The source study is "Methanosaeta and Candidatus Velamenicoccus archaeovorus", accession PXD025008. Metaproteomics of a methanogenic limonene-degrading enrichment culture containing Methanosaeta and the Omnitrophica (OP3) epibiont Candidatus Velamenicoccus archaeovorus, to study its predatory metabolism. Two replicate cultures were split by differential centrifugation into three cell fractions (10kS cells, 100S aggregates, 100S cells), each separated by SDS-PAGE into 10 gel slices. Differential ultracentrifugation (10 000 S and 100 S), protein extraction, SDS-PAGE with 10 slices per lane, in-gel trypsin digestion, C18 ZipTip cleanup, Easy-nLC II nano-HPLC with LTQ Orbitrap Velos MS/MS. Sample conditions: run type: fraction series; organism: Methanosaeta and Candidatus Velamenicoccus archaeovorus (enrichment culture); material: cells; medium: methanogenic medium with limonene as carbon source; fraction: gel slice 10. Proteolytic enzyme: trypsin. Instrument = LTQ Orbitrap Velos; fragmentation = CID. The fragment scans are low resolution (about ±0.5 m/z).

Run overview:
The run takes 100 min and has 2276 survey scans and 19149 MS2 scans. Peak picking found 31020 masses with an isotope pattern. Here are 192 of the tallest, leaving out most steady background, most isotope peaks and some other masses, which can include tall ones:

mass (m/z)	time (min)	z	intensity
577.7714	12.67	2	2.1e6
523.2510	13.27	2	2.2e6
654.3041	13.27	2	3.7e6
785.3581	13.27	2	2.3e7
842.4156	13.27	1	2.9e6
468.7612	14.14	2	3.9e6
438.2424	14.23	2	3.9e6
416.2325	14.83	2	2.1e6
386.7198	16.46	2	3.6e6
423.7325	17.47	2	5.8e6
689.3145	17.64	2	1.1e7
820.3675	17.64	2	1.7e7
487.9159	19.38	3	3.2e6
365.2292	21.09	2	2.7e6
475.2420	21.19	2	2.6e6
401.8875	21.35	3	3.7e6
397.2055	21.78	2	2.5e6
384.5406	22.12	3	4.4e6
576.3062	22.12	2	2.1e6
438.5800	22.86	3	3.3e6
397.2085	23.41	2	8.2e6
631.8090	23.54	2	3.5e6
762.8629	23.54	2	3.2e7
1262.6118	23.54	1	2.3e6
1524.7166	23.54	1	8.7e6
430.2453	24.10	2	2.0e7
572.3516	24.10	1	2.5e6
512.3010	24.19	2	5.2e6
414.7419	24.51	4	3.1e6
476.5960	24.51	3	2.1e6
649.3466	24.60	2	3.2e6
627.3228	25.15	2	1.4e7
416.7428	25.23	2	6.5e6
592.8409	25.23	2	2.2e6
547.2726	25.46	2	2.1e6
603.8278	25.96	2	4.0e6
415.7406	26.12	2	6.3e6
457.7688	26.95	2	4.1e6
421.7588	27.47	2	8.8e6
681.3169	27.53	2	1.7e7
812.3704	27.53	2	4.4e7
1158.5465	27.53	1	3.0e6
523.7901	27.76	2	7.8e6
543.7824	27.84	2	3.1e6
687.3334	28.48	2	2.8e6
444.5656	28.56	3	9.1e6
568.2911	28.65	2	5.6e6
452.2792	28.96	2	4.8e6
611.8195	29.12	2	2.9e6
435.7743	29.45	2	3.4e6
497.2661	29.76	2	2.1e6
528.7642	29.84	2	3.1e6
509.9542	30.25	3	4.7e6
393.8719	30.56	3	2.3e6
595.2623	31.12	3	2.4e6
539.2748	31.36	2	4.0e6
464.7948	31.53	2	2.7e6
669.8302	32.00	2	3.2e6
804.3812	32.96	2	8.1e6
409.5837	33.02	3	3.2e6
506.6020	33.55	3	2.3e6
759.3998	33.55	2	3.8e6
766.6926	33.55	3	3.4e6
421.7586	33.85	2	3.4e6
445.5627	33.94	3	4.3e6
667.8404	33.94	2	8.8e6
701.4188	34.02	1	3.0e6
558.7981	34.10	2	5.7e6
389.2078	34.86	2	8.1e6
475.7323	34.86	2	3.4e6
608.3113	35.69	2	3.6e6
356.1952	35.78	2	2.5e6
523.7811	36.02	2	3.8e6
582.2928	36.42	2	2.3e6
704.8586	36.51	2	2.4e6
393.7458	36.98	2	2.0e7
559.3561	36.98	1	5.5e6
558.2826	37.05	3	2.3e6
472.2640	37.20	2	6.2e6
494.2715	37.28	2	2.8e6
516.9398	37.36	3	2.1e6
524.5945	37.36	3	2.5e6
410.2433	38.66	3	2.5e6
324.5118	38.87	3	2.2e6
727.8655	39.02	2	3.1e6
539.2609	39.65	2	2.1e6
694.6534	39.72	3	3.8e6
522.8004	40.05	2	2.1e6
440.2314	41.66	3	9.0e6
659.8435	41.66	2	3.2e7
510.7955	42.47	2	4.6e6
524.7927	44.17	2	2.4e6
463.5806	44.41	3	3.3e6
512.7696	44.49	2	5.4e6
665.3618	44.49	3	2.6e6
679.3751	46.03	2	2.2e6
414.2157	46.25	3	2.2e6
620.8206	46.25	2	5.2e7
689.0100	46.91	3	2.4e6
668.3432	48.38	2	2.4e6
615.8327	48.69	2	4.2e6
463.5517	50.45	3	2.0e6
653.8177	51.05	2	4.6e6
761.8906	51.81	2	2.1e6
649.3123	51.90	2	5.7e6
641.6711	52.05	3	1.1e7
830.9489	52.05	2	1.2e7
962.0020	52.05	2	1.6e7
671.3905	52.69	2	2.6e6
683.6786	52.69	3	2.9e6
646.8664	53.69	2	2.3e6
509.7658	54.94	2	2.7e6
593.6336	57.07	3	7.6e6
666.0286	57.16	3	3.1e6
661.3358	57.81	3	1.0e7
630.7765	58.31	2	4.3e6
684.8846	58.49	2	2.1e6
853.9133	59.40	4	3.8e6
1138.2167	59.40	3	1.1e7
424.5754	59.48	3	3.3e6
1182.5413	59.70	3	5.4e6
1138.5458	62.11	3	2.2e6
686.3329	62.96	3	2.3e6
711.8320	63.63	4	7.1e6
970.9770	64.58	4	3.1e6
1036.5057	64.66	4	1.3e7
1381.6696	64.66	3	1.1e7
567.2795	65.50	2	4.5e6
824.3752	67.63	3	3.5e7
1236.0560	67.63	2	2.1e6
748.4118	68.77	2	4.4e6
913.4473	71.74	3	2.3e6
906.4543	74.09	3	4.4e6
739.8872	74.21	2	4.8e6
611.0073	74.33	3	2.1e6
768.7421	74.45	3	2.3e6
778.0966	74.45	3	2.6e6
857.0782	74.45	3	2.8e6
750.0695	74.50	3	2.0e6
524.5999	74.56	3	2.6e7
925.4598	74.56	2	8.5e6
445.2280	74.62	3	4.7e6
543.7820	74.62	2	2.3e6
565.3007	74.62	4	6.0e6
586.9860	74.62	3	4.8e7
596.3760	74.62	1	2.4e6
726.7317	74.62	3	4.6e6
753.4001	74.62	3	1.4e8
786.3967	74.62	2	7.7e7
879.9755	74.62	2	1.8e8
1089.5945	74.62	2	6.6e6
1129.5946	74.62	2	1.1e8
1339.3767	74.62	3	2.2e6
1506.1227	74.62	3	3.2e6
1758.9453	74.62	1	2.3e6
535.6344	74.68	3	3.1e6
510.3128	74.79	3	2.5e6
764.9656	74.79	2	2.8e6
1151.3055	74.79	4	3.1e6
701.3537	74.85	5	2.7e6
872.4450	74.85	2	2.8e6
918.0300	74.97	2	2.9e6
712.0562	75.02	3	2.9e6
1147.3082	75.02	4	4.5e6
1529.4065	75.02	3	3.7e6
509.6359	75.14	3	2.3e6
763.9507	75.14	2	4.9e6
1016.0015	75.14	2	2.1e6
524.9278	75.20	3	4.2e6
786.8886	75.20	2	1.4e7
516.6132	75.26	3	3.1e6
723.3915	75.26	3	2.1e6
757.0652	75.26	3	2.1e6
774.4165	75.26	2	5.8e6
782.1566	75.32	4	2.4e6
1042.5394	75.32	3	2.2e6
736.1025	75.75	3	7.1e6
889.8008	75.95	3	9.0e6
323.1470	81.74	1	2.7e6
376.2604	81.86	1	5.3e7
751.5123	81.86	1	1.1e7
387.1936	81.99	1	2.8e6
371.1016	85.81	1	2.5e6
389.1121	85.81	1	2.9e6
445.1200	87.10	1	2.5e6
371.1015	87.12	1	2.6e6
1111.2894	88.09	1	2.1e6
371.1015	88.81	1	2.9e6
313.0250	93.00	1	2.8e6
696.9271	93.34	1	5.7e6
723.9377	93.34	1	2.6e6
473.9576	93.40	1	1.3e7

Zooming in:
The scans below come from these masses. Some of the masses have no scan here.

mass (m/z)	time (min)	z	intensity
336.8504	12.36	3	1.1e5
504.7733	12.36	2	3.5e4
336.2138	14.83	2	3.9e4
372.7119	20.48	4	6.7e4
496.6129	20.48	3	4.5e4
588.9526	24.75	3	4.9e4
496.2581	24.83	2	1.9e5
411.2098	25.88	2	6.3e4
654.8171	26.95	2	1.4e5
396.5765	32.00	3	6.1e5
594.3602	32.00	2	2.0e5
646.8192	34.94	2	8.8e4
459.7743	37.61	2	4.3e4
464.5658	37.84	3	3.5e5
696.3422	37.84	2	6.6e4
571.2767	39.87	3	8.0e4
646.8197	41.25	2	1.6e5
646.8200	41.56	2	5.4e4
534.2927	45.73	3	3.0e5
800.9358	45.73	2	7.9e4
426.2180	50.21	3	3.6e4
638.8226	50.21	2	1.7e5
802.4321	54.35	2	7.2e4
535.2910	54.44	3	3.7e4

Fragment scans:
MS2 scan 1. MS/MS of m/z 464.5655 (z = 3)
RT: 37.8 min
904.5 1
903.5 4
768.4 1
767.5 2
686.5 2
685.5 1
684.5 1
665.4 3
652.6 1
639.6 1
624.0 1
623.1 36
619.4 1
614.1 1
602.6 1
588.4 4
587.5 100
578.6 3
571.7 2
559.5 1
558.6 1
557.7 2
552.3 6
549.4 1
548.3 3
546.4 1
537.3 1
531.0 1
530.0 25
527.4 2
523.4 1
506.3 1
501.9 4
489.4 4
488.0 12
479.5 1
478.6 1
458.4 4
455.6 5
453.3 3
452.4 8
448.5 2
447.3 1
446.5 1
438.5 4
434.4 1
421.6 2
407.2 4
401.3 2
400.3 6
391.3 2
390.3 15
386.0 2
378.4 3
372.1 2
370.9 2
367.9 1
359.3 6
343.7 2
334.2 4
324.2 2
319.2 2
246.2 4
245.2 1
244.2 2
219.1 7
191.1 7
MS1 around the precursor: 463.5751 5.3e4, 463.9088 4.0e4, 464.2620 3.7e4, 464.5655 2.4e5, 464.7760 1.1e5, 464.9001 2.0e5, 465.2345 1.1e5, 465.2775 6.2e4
Top candidate: FADYKDYVAATK
Probability correct: 99%
Marked peaks:
191.1: a2
219.1: b2
319.2: y3
334.2: b3
390.3: y4
391.3: y4 13C
452.4: b7^2+
489.4: y5
501.9: b8^2+
530.0: y9^2+
587.5: y10^2+
623.1: y11^2+
903.5: b7
904.5: b7 13C

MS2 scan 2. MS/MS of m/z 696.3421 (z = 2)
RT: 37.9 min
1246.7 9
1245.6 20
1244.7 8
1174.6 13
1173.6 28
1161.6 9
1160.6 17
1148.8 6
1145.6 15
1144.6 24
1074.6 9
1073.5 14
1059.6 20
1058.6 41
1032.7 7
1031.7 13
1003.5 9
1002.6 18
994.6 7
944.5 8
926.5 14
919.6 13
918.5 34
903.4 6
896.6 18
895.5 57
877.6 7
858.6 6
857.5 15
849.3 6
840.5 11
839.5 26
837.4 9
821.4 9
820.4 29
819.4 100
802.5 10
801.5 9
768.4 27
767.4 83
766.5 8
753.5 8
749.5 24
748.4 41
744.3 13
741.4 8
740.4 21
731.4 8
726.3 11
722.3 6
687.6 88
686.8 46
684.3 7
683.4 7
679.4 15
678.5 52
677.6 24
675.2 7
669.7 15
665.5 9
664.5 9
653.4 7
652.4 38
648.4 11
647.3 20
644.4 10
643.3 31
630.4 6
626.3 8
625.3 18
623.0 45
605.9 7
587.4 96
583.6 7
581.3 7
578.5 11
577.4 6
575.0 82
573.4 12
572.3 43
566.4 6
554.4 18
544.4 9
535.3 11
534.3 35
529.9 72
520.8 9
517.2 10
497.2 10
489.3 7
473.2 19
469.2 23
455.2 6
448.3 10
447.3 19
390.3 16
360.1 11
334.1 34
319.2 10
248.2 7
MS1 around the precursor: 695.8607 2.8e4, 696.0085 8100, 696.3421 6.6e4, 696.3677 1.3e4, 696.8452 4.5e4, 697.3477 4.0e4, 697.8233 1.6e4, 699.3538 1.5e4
The same neutral mass as scan 1, in a different charge state and at about the same time. Shared peaks include that scan's b3, b7, y3, y4, y5, y9^2+, y10^2+ and y11^2+.
Top candidate: FADYKDYVAATK
Probability correct: 99%
Marked peaks:
248.2: y2
319.2: y3
334.1: b3
390.3: y4
469.2: a4
489.3: y5
497.2: b4
529.9: y9^2+
587.4: y10^2+
623.0: y11^2+
625.3: b5
626.3: b5 13C
652.4: y6
653.4: y6 13C
687.6: p-18^2+
722.3: b6-18
740.4: b6
741.4: b6 13C
767.4: y7
768.4: y7 13C
877.6: y8-18
895.5: y8
896.6: y8 13C
903.4: b7
1002.6: b8
1003.5: b8 13C
1058.6: y9
1059.6: y9 13C
1073.5: b9
1074.6: b9 13C
1144.6: b10
1145.6: b10 13C
1173.6: y10
1174.6: y10 13C
1244.7: y11
1245.6: b11
1246.7: b11 13C

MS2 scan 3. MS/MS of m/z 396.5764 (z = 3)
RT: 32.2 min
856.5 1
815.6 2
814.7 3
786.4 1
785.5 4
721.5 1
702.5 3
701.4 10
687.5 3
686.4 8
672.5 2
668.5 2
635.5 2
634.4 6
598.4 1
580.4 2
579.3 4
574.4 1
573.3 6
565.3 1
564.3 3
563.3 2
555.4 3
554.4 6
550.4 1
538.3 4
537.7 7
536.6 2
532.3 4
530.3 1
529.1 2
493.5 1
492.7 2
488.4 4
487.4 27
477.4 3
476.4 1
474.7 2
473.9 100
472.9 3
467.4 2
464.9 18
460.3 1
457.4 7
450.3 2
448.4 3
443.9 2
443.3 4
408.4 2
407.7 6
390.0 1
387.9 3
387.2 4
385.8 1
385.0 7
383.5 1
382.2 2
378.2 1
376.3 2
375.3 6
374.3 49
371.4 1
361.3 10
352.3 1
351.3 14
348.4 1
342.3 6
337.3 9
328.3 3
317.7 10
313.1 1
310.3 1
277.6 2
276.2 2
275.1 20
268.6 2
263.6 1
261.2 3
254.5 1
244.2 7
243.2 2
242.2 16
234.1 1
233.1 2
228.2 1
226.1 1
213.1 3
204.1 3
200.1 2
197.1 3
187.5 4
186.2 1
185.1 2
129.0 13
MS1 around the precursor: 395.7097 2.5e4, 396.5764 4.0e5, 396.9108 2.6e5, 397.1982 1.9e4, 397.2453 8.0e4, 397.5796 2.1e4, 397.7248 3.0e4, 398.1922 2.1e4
Top candidate: LKPGASFLVAGK
Probability correct: 99%
Marked peaks:
204.1: y2
242.2: b2
244.2: y5^2+
275.1: y3
317.7: y6^2+
351.3: b7^2+
361.3: y7^2+
374.3: y4
375.3: y4 13C
457.4: b9^2+
464.9: y10-18^2+
467.4: b5
473.9: y10^2+
487.4: y5
488.4: y5 13C
554.4: b6
634.4: y6
635.5: y6 13C
701.4: b7
702.5: b7 13C

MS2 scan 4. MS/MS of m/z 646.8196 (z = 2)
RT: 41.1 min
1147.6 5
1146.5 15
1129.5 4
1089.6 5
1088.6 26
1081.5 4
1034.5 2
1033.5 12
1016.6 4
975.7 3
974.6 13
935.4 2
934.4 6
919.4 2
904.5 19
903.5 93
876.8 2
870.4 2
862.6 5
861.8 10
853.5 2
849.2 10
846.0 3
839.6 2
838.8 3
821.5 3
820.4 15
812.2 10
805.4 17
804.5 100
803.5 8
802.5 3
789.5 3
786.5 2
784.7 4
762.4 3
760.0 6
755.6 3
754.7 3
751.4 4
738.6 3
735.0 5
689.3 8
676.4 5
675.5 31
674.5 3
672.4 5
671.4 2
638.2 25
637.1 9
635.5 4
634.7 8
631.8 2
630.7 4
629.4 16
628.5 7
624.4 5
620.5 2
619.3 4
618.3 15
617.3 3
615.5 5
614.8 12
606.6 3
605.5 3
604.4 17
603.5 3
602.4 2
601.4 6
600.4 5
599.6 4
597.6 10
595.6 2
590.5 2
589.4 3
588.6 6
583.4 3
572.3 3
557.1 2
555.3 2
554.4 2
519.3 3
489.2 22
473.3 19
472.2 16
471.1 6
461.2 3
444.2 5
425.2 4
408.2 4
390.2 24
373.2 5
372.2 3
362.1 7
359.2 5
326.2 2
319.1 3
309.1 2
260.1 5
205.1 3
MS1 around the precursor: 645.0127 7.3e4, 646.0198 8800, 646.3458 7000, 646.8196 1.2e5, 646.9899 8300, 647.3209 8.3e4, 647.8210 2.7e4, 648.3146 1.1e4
Top candidate: GM[+15.9949]NAVEAMNVLK
Probability correct: 99%
Marked peaks:
205.1: b2
319.1: b3
359.2: y3
362.1: a4
372.2: b4-18
373.2: b4-17
390.2: b4
461.2: a5
471.1: b5-18
472.2: b5-17
473.3: y4
489.2: b5
604.4: y5
605.5: y5 13C
618.3: b6
619.3: b6 13C
638.2: p-18^2+
671.4: b7-18
672.4: b7-17
675.5: y6
676.4: y6 13C
689.3: b7
786.5: y7-18
804.5: y7
805.4: y7 13C
820.4: b8
821.5: b8 13C
903.5: y8
904.5: y8 13C
934.4: b9
935.4: b9 13C
974.6: y9
975.7: y9 13C
1033.5: b10
1034.5: b10 13C
1088.6: y10
1089.6: y10 13C
1129.5: b11-17
1146.5: b11
1147.6: b11 13C

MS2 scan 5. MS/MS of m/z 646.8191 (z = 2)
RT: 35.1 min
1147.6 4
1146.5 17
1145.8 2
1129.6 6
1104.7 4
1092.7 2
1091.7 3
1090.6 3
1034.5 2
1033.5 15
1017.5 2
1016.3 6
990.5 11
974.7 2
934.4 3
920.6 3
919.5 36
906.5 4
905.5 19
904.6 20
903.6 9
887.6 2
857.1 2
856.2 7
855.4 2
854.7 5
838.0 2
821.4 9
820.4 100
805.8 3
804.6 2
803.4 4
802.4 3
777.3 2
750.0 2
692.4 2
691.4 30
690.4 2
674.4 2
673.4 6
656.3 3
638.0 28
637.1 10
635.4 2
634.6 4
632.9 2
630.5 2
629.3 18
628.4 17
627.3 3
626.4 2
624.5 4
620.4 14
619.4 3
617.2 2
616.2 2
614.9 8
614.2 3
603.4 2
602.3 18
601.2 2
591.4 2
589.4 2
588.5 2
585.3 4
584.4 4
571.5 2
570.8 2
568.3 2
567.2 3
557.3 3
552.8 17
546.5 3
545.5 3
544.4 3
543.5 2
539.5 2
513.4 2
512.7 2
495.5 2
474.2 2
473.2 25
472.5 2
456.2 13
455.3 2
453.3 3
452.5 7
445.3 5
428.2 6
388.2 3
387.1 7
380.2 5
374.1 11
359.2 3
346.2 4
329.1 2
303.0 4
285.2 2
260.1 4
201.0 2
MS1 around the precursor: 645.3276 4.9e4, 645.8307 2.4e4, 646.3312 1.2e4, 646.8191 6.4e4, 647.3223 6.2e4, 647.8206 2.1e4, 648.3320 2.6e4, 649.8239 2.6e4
The same precursor as scan 4, but 6 min earlier. A modification may sit on another residue here, which would move the fragments between the two sites. Recurring here: scan 4's b9, b10, b11 and y3.
Top candidate: GMNAVEAM[+15.9949]NVLK
Probability correct: 99%
Marked peaks:
260.1: y2
285.2: b3-18
359.2: y3
374.1: b4
445.3: a5
456.2: b5-17
473.2: b5 or y4
552.8: y10^2+
585.3: b6-17
602.3: b6
620.4: y5
638.0: p-18^2+
656.3: b7-17
691.4: y6
692.4: y6 13C
820.4: y7
821.4: y7 13C
919.5: y8
920.6: y8 13C
934.4: b9
990.5: y9
1033.5: b10
1034.5: b10 13C
1104.7: y10
1129.6: b11-17
1146.5: b11
1147.6: b11 13C

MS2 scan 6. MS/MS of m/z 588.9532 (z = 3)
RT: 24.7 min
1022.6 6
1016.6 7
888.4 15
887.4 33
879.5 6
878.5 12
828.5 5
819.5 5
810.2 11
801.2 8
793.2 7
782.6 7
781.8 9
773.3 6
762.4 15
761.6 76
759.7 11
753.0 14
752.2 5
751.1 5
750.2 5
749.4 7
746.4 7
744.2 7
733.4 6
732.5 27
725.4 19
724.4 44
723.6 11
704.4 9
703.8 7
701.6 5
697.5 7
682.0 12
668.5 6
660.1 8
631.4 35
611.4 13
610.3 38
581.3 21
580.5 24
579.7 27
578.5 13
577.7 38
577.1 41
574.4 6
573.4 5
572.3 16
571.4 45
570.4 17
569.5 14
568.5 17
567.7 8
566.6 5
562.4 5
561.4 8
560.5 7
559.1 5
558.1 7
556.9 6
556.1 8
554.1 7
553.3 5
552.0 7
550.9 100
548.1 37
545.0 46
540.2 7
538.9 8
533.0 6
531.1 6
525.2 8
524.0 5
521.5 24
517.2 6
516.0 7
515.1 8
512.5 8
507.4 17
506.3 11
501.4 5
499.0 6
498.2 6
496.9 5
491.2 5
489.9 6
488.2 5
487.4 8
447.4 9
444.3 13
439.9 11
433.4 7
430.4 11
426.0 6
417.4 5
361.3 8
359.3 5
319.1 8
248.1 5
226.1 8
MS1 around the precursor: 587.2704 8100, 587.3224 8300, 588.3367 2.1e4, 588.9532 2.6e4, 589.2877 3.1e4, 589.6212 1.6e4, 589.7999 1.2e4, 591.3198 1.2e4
Top candidate: DKDKVYEYNYQATK
Probability correct: 99%
Marked peaks:
248.1: y2
319.1: y3
359.3: b3
439.9: b7^2+
444.3: y7^2+
447.4: y4
487.4: b4
521.5: b8^2+
550.9: y13^3+
578.5: b9^2+
610.3: y5
611.4: y5 13C
724.4: y6
725.4: y6 13C
749.4: b6
759.7: b12^2+
761.6: y12^2+
810.2: b13^2+
878.5: b7
879.5: b7 13C
887.4: y7
888.4: y7 13C
1016.6: y8

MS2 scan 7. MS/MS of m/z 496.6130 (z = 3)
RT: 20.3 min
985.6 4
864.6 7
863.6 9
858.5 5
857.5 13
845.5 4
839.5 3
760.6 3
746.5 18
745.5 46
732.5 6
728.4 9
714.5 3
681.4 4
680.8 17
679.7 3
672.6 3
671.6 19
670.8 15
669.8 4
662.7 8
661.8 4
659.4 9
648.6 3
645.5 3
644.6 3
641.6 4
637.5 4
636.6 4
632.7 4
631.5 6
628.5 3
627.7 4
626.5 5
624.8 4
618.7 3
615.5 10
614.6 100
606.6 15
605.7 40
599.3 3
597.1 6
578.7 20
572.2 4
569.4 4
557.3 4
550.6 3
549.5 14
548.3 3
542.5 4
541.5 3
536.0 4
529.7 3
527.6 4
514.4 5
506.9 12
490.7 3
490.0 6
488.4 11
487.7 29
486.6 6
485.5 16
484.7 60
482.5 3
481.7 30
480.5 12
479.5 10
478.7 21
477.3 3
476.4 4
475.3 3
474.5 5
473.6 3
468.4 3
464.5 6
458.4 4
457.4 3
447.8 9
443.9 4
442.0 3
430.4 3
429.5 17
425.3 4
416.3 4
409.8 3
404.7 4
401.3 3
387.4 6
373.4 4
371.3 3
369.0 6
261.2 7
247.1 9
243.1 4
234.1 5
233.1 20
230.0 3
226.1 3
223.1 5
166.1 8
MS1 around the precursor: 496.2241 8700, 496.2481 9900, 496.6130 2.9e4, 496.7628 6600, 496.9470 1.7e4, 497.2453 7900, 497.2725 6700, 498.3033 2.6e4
Top candidate: FINKKPTYYVSK
Probability correct: 99%
Marked peaks:
233.1: a2
261.2: b2
429.5: y7^2+
447.8: y11^3+
487.7: b8-18^2+
578.7: b9^2+
614.6: y10^2+
631.5: b5
659.4: y5
670.8: y11^2+
671.6: b11^2+
728.4: b6
857.5: y7
858.5: y7 13C
985.6: y8

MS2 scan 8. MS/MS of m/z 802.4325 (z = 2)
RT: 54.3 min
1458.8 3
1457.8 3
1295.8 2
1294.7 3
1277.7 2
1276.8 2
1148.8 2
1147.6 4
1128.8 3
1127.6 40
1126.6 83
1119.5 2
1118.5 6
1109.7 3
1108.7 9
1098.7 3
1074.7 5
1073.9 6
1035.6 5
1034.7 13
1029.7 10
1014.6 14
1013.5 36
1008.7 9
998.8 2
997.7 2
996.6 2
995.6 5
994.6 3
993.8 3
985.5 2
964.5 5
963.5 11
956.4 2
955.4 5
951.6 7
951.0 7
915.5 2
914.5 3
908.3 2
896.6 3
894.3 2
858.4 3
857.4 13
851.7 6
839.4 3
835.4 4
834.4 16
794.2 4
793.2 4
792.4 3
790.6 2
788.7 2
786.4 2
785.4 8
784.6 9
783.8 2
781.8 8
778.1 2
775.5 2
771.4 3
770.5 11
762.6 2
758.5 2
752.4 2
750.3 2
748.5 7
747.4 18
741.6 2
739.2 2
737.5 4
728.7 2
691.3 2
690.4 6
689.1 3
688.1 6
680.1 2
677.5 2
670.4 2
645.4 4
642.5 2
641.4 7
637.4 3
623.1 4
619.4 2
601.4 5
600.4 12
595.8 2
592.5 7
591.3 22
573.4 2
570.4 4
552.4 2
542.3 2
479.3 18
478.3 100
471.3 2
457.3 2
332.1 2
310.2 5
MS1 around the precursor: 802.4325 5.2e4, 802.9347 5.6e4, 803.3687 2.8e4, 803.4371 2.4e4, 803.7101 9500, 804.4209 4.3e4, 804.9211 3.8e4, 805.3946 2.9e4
Top candidate: EVVELAESGVIPAYK
Probability correct: 99%
Marked peaks:
457.3: b4
478.3: y4
479.3: y4 13C
570.4: b5
573.4: y5-18
591.3: y5
592.5: y5 13C
641.4: b6
642.5: b6 13C
690.4: y6
691.3: y6 13C
747.4: y7
748.5: y7 13C
770.5: b7
771.4: b7 13C
834.4: y8
835.4: y8 13C
839.4: b8-18
857.4: b8
858.4: b8 13C
914.5: b9
915.5: b9 13C
963.5: y9
964.5: y9 13C
985.5: a10
995.6: b10-18
996.6: b10-18 13C
1013.5: b10
1014.6: b10 13C
1034.7: y10
1035.6: y10 13C
1098.7: a11
1108.7: b11-18
1109.7: b11-18 13C
1126.6: b11
1127.6: b11 13C
1147.6: y11
1294.7: b13
1295.8: b13 13C

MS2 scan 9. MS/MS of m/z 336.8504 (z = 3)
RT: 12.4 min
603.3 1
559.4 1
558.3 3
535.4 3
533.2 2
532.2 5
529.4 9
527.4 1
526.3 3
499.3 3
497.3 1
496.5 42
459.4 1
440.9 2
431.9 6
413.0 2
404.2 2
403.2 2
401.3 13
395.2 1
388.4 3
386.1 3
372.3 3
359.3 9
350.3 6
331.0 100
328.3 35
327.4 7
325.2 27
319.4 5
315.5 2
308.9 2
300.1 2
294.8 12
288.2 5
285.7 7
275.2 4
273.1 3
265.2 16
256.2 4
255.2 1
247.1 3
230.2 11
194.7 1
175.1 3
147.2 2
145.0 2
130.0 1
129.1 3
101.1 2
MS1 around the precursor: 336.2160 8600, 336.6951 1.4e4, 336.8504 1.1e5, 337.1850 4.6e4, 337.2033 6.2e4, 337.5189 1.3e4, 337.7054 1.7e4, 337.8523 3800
Top candidate: QYEEAIKK
Probability correct: 99%
Marked peaks:
230.2: y4^2+
294.8: y5^2+
331.0: p-18^3+
359.3: y6^2+
388.4: y3
403.2: b3-18
404.2: b3-17
440.9: y7^2+
532.2: b4-18
533.2: b4-18 13C

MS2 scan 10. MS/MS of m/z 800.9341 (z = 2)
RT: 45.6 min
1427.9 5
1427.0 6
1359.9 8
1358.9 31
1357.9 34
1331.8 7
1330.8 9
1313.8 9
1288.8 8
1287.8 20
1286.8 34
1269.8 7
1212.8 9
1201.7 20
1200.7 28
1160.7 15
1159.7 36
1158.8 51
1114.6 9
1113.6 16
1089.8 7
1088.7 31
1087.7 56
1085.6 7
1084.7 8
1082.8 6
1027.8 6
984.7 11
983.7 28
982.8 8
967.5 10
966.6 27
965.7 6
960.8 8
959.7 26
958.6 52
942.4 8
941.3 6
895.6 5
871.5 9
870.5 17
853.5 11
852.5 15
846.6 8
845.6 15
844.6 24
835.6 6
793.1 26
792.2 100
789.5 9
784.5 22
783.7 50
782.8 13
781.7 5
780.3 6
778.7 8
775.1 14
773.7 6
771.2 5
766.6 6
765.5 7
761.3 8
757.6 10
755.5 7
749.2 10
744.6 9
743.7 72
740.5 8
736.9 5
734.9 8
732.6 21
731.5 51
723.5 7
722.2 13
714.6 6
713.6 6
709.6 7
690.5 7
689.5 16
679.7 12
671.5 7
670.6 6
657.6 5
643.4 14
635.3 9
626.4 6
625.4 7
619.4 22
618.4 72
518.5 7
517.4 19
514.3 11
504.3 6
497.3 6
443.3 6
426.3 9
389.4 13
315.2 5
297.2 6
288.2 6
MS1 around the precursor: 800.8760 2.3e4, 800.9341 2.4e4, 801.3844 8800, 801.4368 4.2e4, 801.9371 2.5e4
Top candidate: DKAQAENLLTQTLR
Probability correct: 99%
Marked peaks:
288.2: y2
297.2: b3-18
315.2: b3
389.4: y3
426.3: b4-17
443.3: b4
497.3: b5-17
514.3: b5
517.4: y4
518.5: y4 13C
618.4: y5
619.4: y5 13C
625.4: b6-18
643.4: b6
679.7: y12^2+
731.5: y6
732.6: y6 13C
740.5: b7-17
743.7: y13^2+
757.6: b7
792.2: p-18^2+
844.6: y7
845.6: y7 13C
852.5: b8-18
870.5: b8
871.5: b8 13C
958.6: y8
959.7: y8 13C
965.7: b9-18
966.6: b9-17
967.5: b9-17 13C
983.7: b9
984.7: b9 13C
1084.7: b10
1087.7: y9
1088.7: y9 13C
1158.8: y10
1159.7: y10 13C
1212.8: b11
1269.8: y11-17
1286.8: y11
1287.8: y11 13C
1313.8: b12
1357.9: y12
1358.9: y12 13C

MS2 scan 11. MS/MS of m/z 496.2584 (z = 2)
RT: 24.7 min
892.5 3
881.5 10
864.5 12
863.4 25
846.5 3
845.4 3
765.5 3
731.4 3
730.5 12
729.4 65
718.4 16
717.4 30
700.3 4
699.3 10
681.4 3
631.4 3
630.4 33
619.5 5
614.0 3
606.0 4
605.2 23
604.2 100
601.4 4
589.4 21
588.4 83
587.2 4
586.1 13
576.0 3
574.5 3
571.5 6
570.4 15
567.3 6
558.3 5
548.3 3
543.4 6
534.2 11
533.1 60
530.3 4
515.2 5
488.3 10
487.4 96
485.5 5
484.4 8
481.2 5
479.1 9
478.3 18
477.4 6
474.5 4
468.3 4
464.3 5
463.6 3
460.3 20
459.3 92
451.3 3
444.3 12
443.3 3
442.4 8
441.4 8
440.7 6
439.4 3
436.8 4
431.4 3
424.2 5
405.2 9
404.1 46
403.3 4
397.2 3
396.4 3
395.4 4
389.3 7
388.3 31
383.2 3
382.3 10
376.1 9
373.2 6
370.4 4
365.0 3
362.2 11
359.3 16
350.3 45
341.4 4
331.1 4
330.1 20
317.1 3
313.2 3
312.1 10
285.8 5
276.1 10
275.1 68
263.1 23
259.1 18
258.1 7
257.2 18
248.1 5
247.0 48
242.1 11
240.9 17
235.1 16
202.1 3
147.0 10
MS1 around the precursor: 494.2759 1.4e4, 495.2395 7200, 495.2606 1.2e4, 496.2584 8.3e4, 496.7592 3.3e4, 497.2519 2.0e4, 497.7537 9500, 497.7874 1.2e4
Top candidate: [-17.0265]-QYEEAIKK
Probability correct: 99%
Marked peaks:
147.0: y1
247.0: a2
257.2: y2-18 or b2-18
275.1: b2 or y2
359.3: y6^2+
376.1: a3
388.3: y3
389.3: y3 13C
404.1: b3
405.2: b3 13C
459.3: y4
460.3: y4 13C
487.4: p-18^2+
515.2: b4-18
533.1: b4
534.2: b4 13C
570.4: y5-18
571.5: y5-18 13C
588.4: y5
589.4: y5 13C
604.2: b5
605.2: b5 13C
699.3: b6-18
717.4: y6
718.4: y6 13C
845.4: b7
863.4: y7-17
864.5: y7-17 13C

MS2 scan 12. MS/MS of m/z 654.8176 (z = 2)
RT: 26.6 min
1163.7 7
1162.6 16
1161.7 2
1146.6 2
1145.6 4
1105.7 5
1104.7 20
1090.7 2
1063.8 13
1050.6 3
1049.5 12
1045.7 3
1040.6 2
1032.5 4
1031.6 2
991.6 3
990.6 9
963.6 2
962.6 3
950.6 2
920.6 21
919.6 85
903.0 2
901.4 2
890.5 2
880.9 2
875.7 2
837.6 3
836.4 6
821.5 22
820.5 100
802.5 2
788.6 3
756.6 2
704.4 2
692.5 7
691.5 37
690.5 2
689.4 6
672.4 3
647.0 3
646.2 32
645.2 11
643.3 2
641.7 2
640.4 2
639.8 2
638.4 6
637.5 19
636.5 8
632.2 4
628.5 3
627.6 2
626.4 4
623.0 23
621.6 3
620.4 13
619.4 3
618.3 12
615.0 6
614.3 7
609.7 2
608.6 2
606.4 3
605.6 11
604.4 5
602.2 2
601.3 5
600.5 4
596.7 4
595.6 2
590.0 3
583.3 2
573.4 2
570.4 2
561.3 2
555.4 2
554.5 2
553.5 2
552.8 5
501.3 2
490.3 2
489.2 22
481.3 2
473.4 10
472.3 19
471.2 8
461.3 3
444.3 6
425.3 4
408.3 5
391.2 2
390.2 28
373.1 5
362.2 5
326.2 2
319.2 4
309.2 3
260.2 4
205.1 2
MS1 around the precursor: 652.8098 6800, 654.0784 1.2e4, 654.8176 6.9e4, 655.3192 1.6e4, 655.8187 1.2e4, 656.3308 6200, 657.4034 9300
Compared with scan 4, the neutral mass is about 16.00 Da heavier. Shared peaks include that scan's b2, b3, b4, b5, b6, b7 and y4. Shifted by that mass: that scan's b8 to 836.4, b9 to 950.6, b10 to 1049.5, b11 to 1162.6, y5 to 620.4.
Top candidate: GM[+15.9949]NAVEAM[+15.9949]NVLK
Probability correct: 99%
Marked peaks:
205.1: b2
319.2: b3
362.2: a4
373.1: b4-17
390.2: b4
391.2: b4 13C
461.3: a5
471.2: b5-18
472.3: b5-17
473.4: y4
489.2: b5
490.3: b5 13C
601.3: b6-17
602.2: b6-17 13C
618.3: b6
619.4: b6 13C
620.4: y5
621.6: y5 13C
626.4: y11^2+
646.2: p-18^2+
672.4: b7-17
689.4: b7
690.5: b7 13C
691.5: y6
692.5: y6 13C
802.5: y7-18
820.5: y7
821.5: y7 13C
836.4: b8
837.6: b8 13C
919.6: y8
920.6: y8 13C
950.6: b9
990.6: y9
991.6: y9 13C
1032.5: b10-17
1049.5: b10
1050.6: b10 13C
1104.7: y10
1105.7: y10 13C
1145.6: b11-17
1146.6: b11-17 13C
1162.6: b11
1163.7: b11 13C

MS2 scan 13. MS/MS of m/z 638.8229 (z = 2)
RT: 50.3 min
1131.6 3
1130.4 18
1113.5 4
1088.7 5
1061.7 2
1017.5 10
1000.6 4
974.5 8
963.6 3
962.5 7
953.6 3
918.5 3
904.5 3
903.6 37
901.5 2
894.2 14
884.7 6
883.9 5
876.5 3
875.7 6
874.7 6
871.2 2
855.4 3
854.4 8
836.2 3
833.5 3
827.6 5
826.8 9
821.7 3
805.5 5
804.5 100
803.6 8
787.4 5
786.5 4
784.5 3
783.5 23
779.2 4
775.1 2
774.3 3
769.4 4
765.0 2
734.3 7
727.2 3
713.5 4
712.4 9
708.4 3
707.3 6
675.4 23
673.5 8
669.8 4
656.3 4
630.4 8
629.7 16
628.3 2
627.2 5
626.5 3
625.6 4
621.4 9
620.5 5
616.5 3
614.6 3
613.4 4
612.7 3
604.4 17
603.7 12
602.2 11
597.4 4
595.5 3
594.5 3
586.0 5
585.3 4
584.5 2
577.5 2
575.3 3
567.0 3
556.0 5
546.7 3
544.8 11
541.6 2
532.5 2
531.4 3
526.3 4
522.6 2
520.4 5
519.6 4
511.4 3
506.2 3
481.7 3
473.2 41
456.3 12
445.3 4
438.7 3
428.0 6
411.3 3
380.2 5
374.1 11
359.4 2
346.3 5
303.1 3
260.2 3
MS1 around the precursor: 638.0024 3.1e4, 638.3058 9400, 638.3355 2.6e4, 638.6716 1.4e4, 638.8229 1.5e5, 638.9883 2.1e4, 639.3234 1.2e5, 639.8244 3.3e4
Against scan 5, the neutral mass is about 15.99 Da lighter. Shared peaks include scan 5's b4, b6, y2 and y3. Moved by the same mass: that scan's b10 to 1017.5, b11 to 1130.4, y5 to 604.4, y6 to 675.4, y7 to 804.5.
Top candidate: GMNAVEAMNVLK
Probability correct: 99%
Marked peaks:
260.2: y2
303.1: b3
346.3: a4
359.4: y3
374.1: b4
445.3: a5
456.3: b5-17
473.2: b5 or y4
544.8: y10^2+
585.3: b6-17
602.2: b6
604.4: y5
629.7: p-18^2+
656.3: b7-17
673.5: b7
675.4: y6
804.5: y7
805.5: y7 13C
903.6: y8
904.5: y8 13C
974.5: y9
1017.5: b10
1088.7: y10
1113.5: b11-17
1130.4: b11
1131.6: b11 13C

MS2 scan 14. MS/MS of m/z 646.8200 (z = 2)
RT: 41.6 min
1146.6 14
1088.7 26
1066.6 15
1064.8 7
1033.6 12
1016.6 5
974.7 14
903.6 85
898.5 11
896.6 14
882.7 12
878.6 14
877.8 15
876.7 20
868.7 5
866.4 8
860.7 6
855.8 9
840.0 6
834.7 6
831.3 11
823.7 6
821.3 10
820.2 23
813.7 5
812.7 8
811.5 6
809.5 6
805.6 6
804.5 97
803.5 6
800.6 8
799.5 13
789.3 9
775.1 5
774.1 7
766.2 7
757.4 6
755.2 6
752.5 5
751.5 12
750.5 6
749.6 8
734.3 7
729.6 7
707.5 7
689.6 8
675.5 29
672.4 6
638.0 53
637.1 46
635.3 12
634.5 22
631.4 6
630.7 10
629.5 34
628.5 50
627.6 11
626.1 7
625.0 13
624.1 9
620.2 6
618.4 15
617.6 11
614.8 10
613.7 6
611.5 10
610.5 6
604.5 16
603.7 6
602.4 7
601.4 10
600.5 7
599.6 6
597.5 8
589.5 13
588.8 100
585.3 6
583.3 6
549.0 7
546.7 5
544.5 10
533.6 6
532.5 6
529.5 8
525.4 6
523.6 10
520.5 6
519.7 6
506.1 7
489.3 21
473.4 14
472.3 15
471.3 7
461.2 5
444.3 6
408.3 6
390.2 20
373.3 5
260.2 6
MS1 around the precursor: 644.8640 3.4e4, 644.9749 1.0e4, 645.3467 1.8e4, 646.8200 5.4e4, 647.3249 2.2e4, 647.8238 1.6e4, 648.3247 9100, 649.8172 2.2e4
Same precursor as scan 4 and at about the same time. Recurring here: that scan's b11, y4, y5, y6, y7, y8, y9 and y10.
Top candidate: GM[+15.9949]NAVEAMNVLK
Probability correct: 99%
Marked peaks:
373.3: b4-17
390.2: b4
461.2: a5
471.3: b5-18
472.3: b5-17
473.4: y4
489.3: b5
604.5: y5
618.4: b6
638.0: p-18^2+
672.4: b7-17
675.5: y6
803.5: b8-17
804.5: y7
805.6: y7 13C
903.6: y8
974.7: y9
1016.6: b10-17
1033.6: b10
1088.7: y10
1146.6: b11

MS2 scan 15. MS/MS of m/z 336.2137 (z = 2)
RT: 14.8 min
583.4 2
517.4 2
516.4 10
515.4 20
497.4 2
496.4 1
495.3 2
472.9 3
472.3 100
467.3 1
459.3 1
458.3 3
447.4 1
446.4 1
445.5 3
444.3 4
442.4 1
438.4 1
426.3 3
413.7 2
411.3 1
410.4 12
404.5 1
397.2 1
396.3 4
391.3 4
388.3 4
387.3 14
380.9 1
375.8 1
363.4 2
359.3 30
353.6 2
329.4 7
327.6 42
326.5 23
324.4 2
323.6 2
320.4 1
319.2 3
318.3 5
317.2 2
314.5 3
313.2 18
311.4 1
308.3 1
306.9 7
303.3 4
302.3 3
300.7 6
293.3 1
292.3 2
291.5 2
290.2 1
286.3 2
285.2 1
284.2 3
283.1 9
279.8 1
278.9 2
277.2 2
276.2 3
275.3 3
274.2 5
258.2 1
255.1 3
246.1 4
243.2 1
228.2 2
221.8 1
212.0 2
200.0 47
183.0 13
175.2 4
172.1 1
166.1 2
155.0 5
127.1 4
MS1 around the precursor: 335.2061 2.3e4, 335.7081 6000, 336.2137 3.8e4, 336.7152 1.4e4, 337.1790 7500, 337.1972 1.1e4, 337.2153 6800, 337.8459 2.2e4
Top candidate: AGALLAR
Probability correct: 90%
Lower-ranked matches: VGGVLAR [5%]
Marked peaks (best match):
175.2: y1
183.0: b3-17
200.0: b3
246.1: y2
300.7: y6^2+
313.2: b4
327.6: p-18^2+
359.3: y3
426.3: b5
472.3: y4
583.4: y6-17

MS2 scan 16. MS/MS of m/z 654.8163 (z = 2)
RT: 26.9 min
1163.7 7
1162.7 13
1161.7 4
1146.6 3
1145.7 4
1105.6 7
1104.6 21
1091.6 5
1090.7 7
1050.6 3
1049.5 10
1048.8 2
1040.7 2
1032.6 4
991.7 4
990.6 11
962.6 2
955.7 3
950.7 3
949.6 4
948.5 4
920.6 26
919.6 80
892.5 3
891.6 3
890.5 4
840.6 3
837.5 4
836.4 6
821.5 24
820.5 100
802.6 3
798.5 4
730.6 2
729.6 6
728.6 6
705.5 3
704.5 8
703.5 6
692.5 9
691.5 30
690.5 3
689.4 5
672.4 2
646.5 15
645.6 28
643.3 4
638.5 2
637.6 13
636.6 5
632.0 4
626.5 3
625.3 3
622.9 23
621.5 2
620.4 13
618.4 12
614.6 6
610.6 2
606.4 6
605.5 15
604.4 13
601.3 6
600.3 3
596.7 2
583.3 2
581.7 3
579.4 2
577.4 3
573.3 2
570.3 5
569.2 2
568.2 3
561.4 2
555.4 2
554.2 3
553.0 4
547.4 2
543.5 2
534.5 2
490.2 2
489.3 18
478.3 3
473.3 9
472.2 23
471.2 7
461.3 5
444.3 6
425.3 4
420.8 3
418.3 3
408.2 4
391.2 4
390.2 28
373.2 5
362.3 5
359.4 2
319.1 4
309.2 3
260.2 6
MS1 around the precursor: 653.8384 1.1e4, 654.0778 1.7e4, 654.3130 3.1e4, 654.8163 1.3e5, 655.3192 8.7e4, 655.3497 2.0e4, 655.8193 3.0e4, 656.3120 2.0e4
Same precursor as scan 12 and at about the same time. Recurring here: scan 12's b11, y4, y5, y6, y7, y8, y9 and y10.
Top candidate: GM[+15.9949]NAVEAM[+15.9949]NVLK
Probability correct: 99%
Marked peaks:
260.2: y2
319.1: b3
359.4: y3
362.3: a4
373.2: b4-17
390.2: b4
391.2: b4 13C
461.3: a5
471.2: b5-18
472.2: b5-17
473.3: y4
489.3: b5
490.2: b5 13C
600.3: b6-18
601.3: b6-17
618.4: b6
620.4: y5
621.5: y5 13C
672.4: b7-17
689.4: b7
691.5: y6
692.5: y6 13C
802.6: y7-18
820.5: y7
821.5: y7 13C
836.4: b8
837.5: b8 13C
919.6: y8
920.6: y8 13C
990.6: y9
991.7: y9 13C
1049.5: b10
1050.6: b10 13C
1104.6: y10
1105.6: y10 13C
1145.7: b11-17
1146.6: b11-17 13C
1162.7: b11
1163.7: b11 13C

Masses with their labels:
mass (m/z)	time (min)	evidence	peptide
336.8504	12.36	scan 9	QYEEAIKK
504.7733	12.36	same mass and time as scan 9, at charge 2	QYEEAIKK
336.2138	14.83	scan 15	AGALLAR
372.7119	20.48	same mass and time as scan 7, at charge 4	FINKKPTYYVSK
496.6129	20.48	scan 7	FINKKPTYYVSK
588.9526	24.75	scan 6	DKDKVYEYNYQATK
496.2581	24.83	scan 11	[-17.0265]-QYEEAIKK
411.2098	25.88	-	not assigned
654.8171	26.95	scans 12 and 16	GM[+15.9949]NAVEAM[+15.9949]NVLK
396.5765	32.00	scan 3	LKPGASFLVAGK
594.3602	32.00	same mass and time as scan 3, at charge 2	LKPGASFLVAGK
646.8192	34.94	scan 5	GMNAVEAM[+15.9949]NVLK
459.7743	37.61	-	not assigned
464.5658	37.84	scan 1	FADYKDYVAATK
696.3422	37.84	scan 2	FADYKDYVAATK
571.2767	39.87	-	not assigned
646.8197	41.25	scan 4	GM[+15.9949]NAVEAMNVLK
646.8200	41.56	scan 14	GM[+15.9949]NAVEAMNVLK
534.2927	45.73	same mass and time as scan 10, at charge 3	DKAQAENLLTQTLR
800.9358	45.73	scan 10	DKAQAENLLTQTLR
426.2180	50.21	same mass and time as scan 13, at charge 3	GMNAVEAMNVLK
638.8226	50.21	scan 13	GMNAVEAMNVLK
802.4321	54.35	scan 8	EVVELAESGVIPAYK
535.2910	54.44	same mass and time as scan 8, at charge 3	EVVELAESGVIPAYK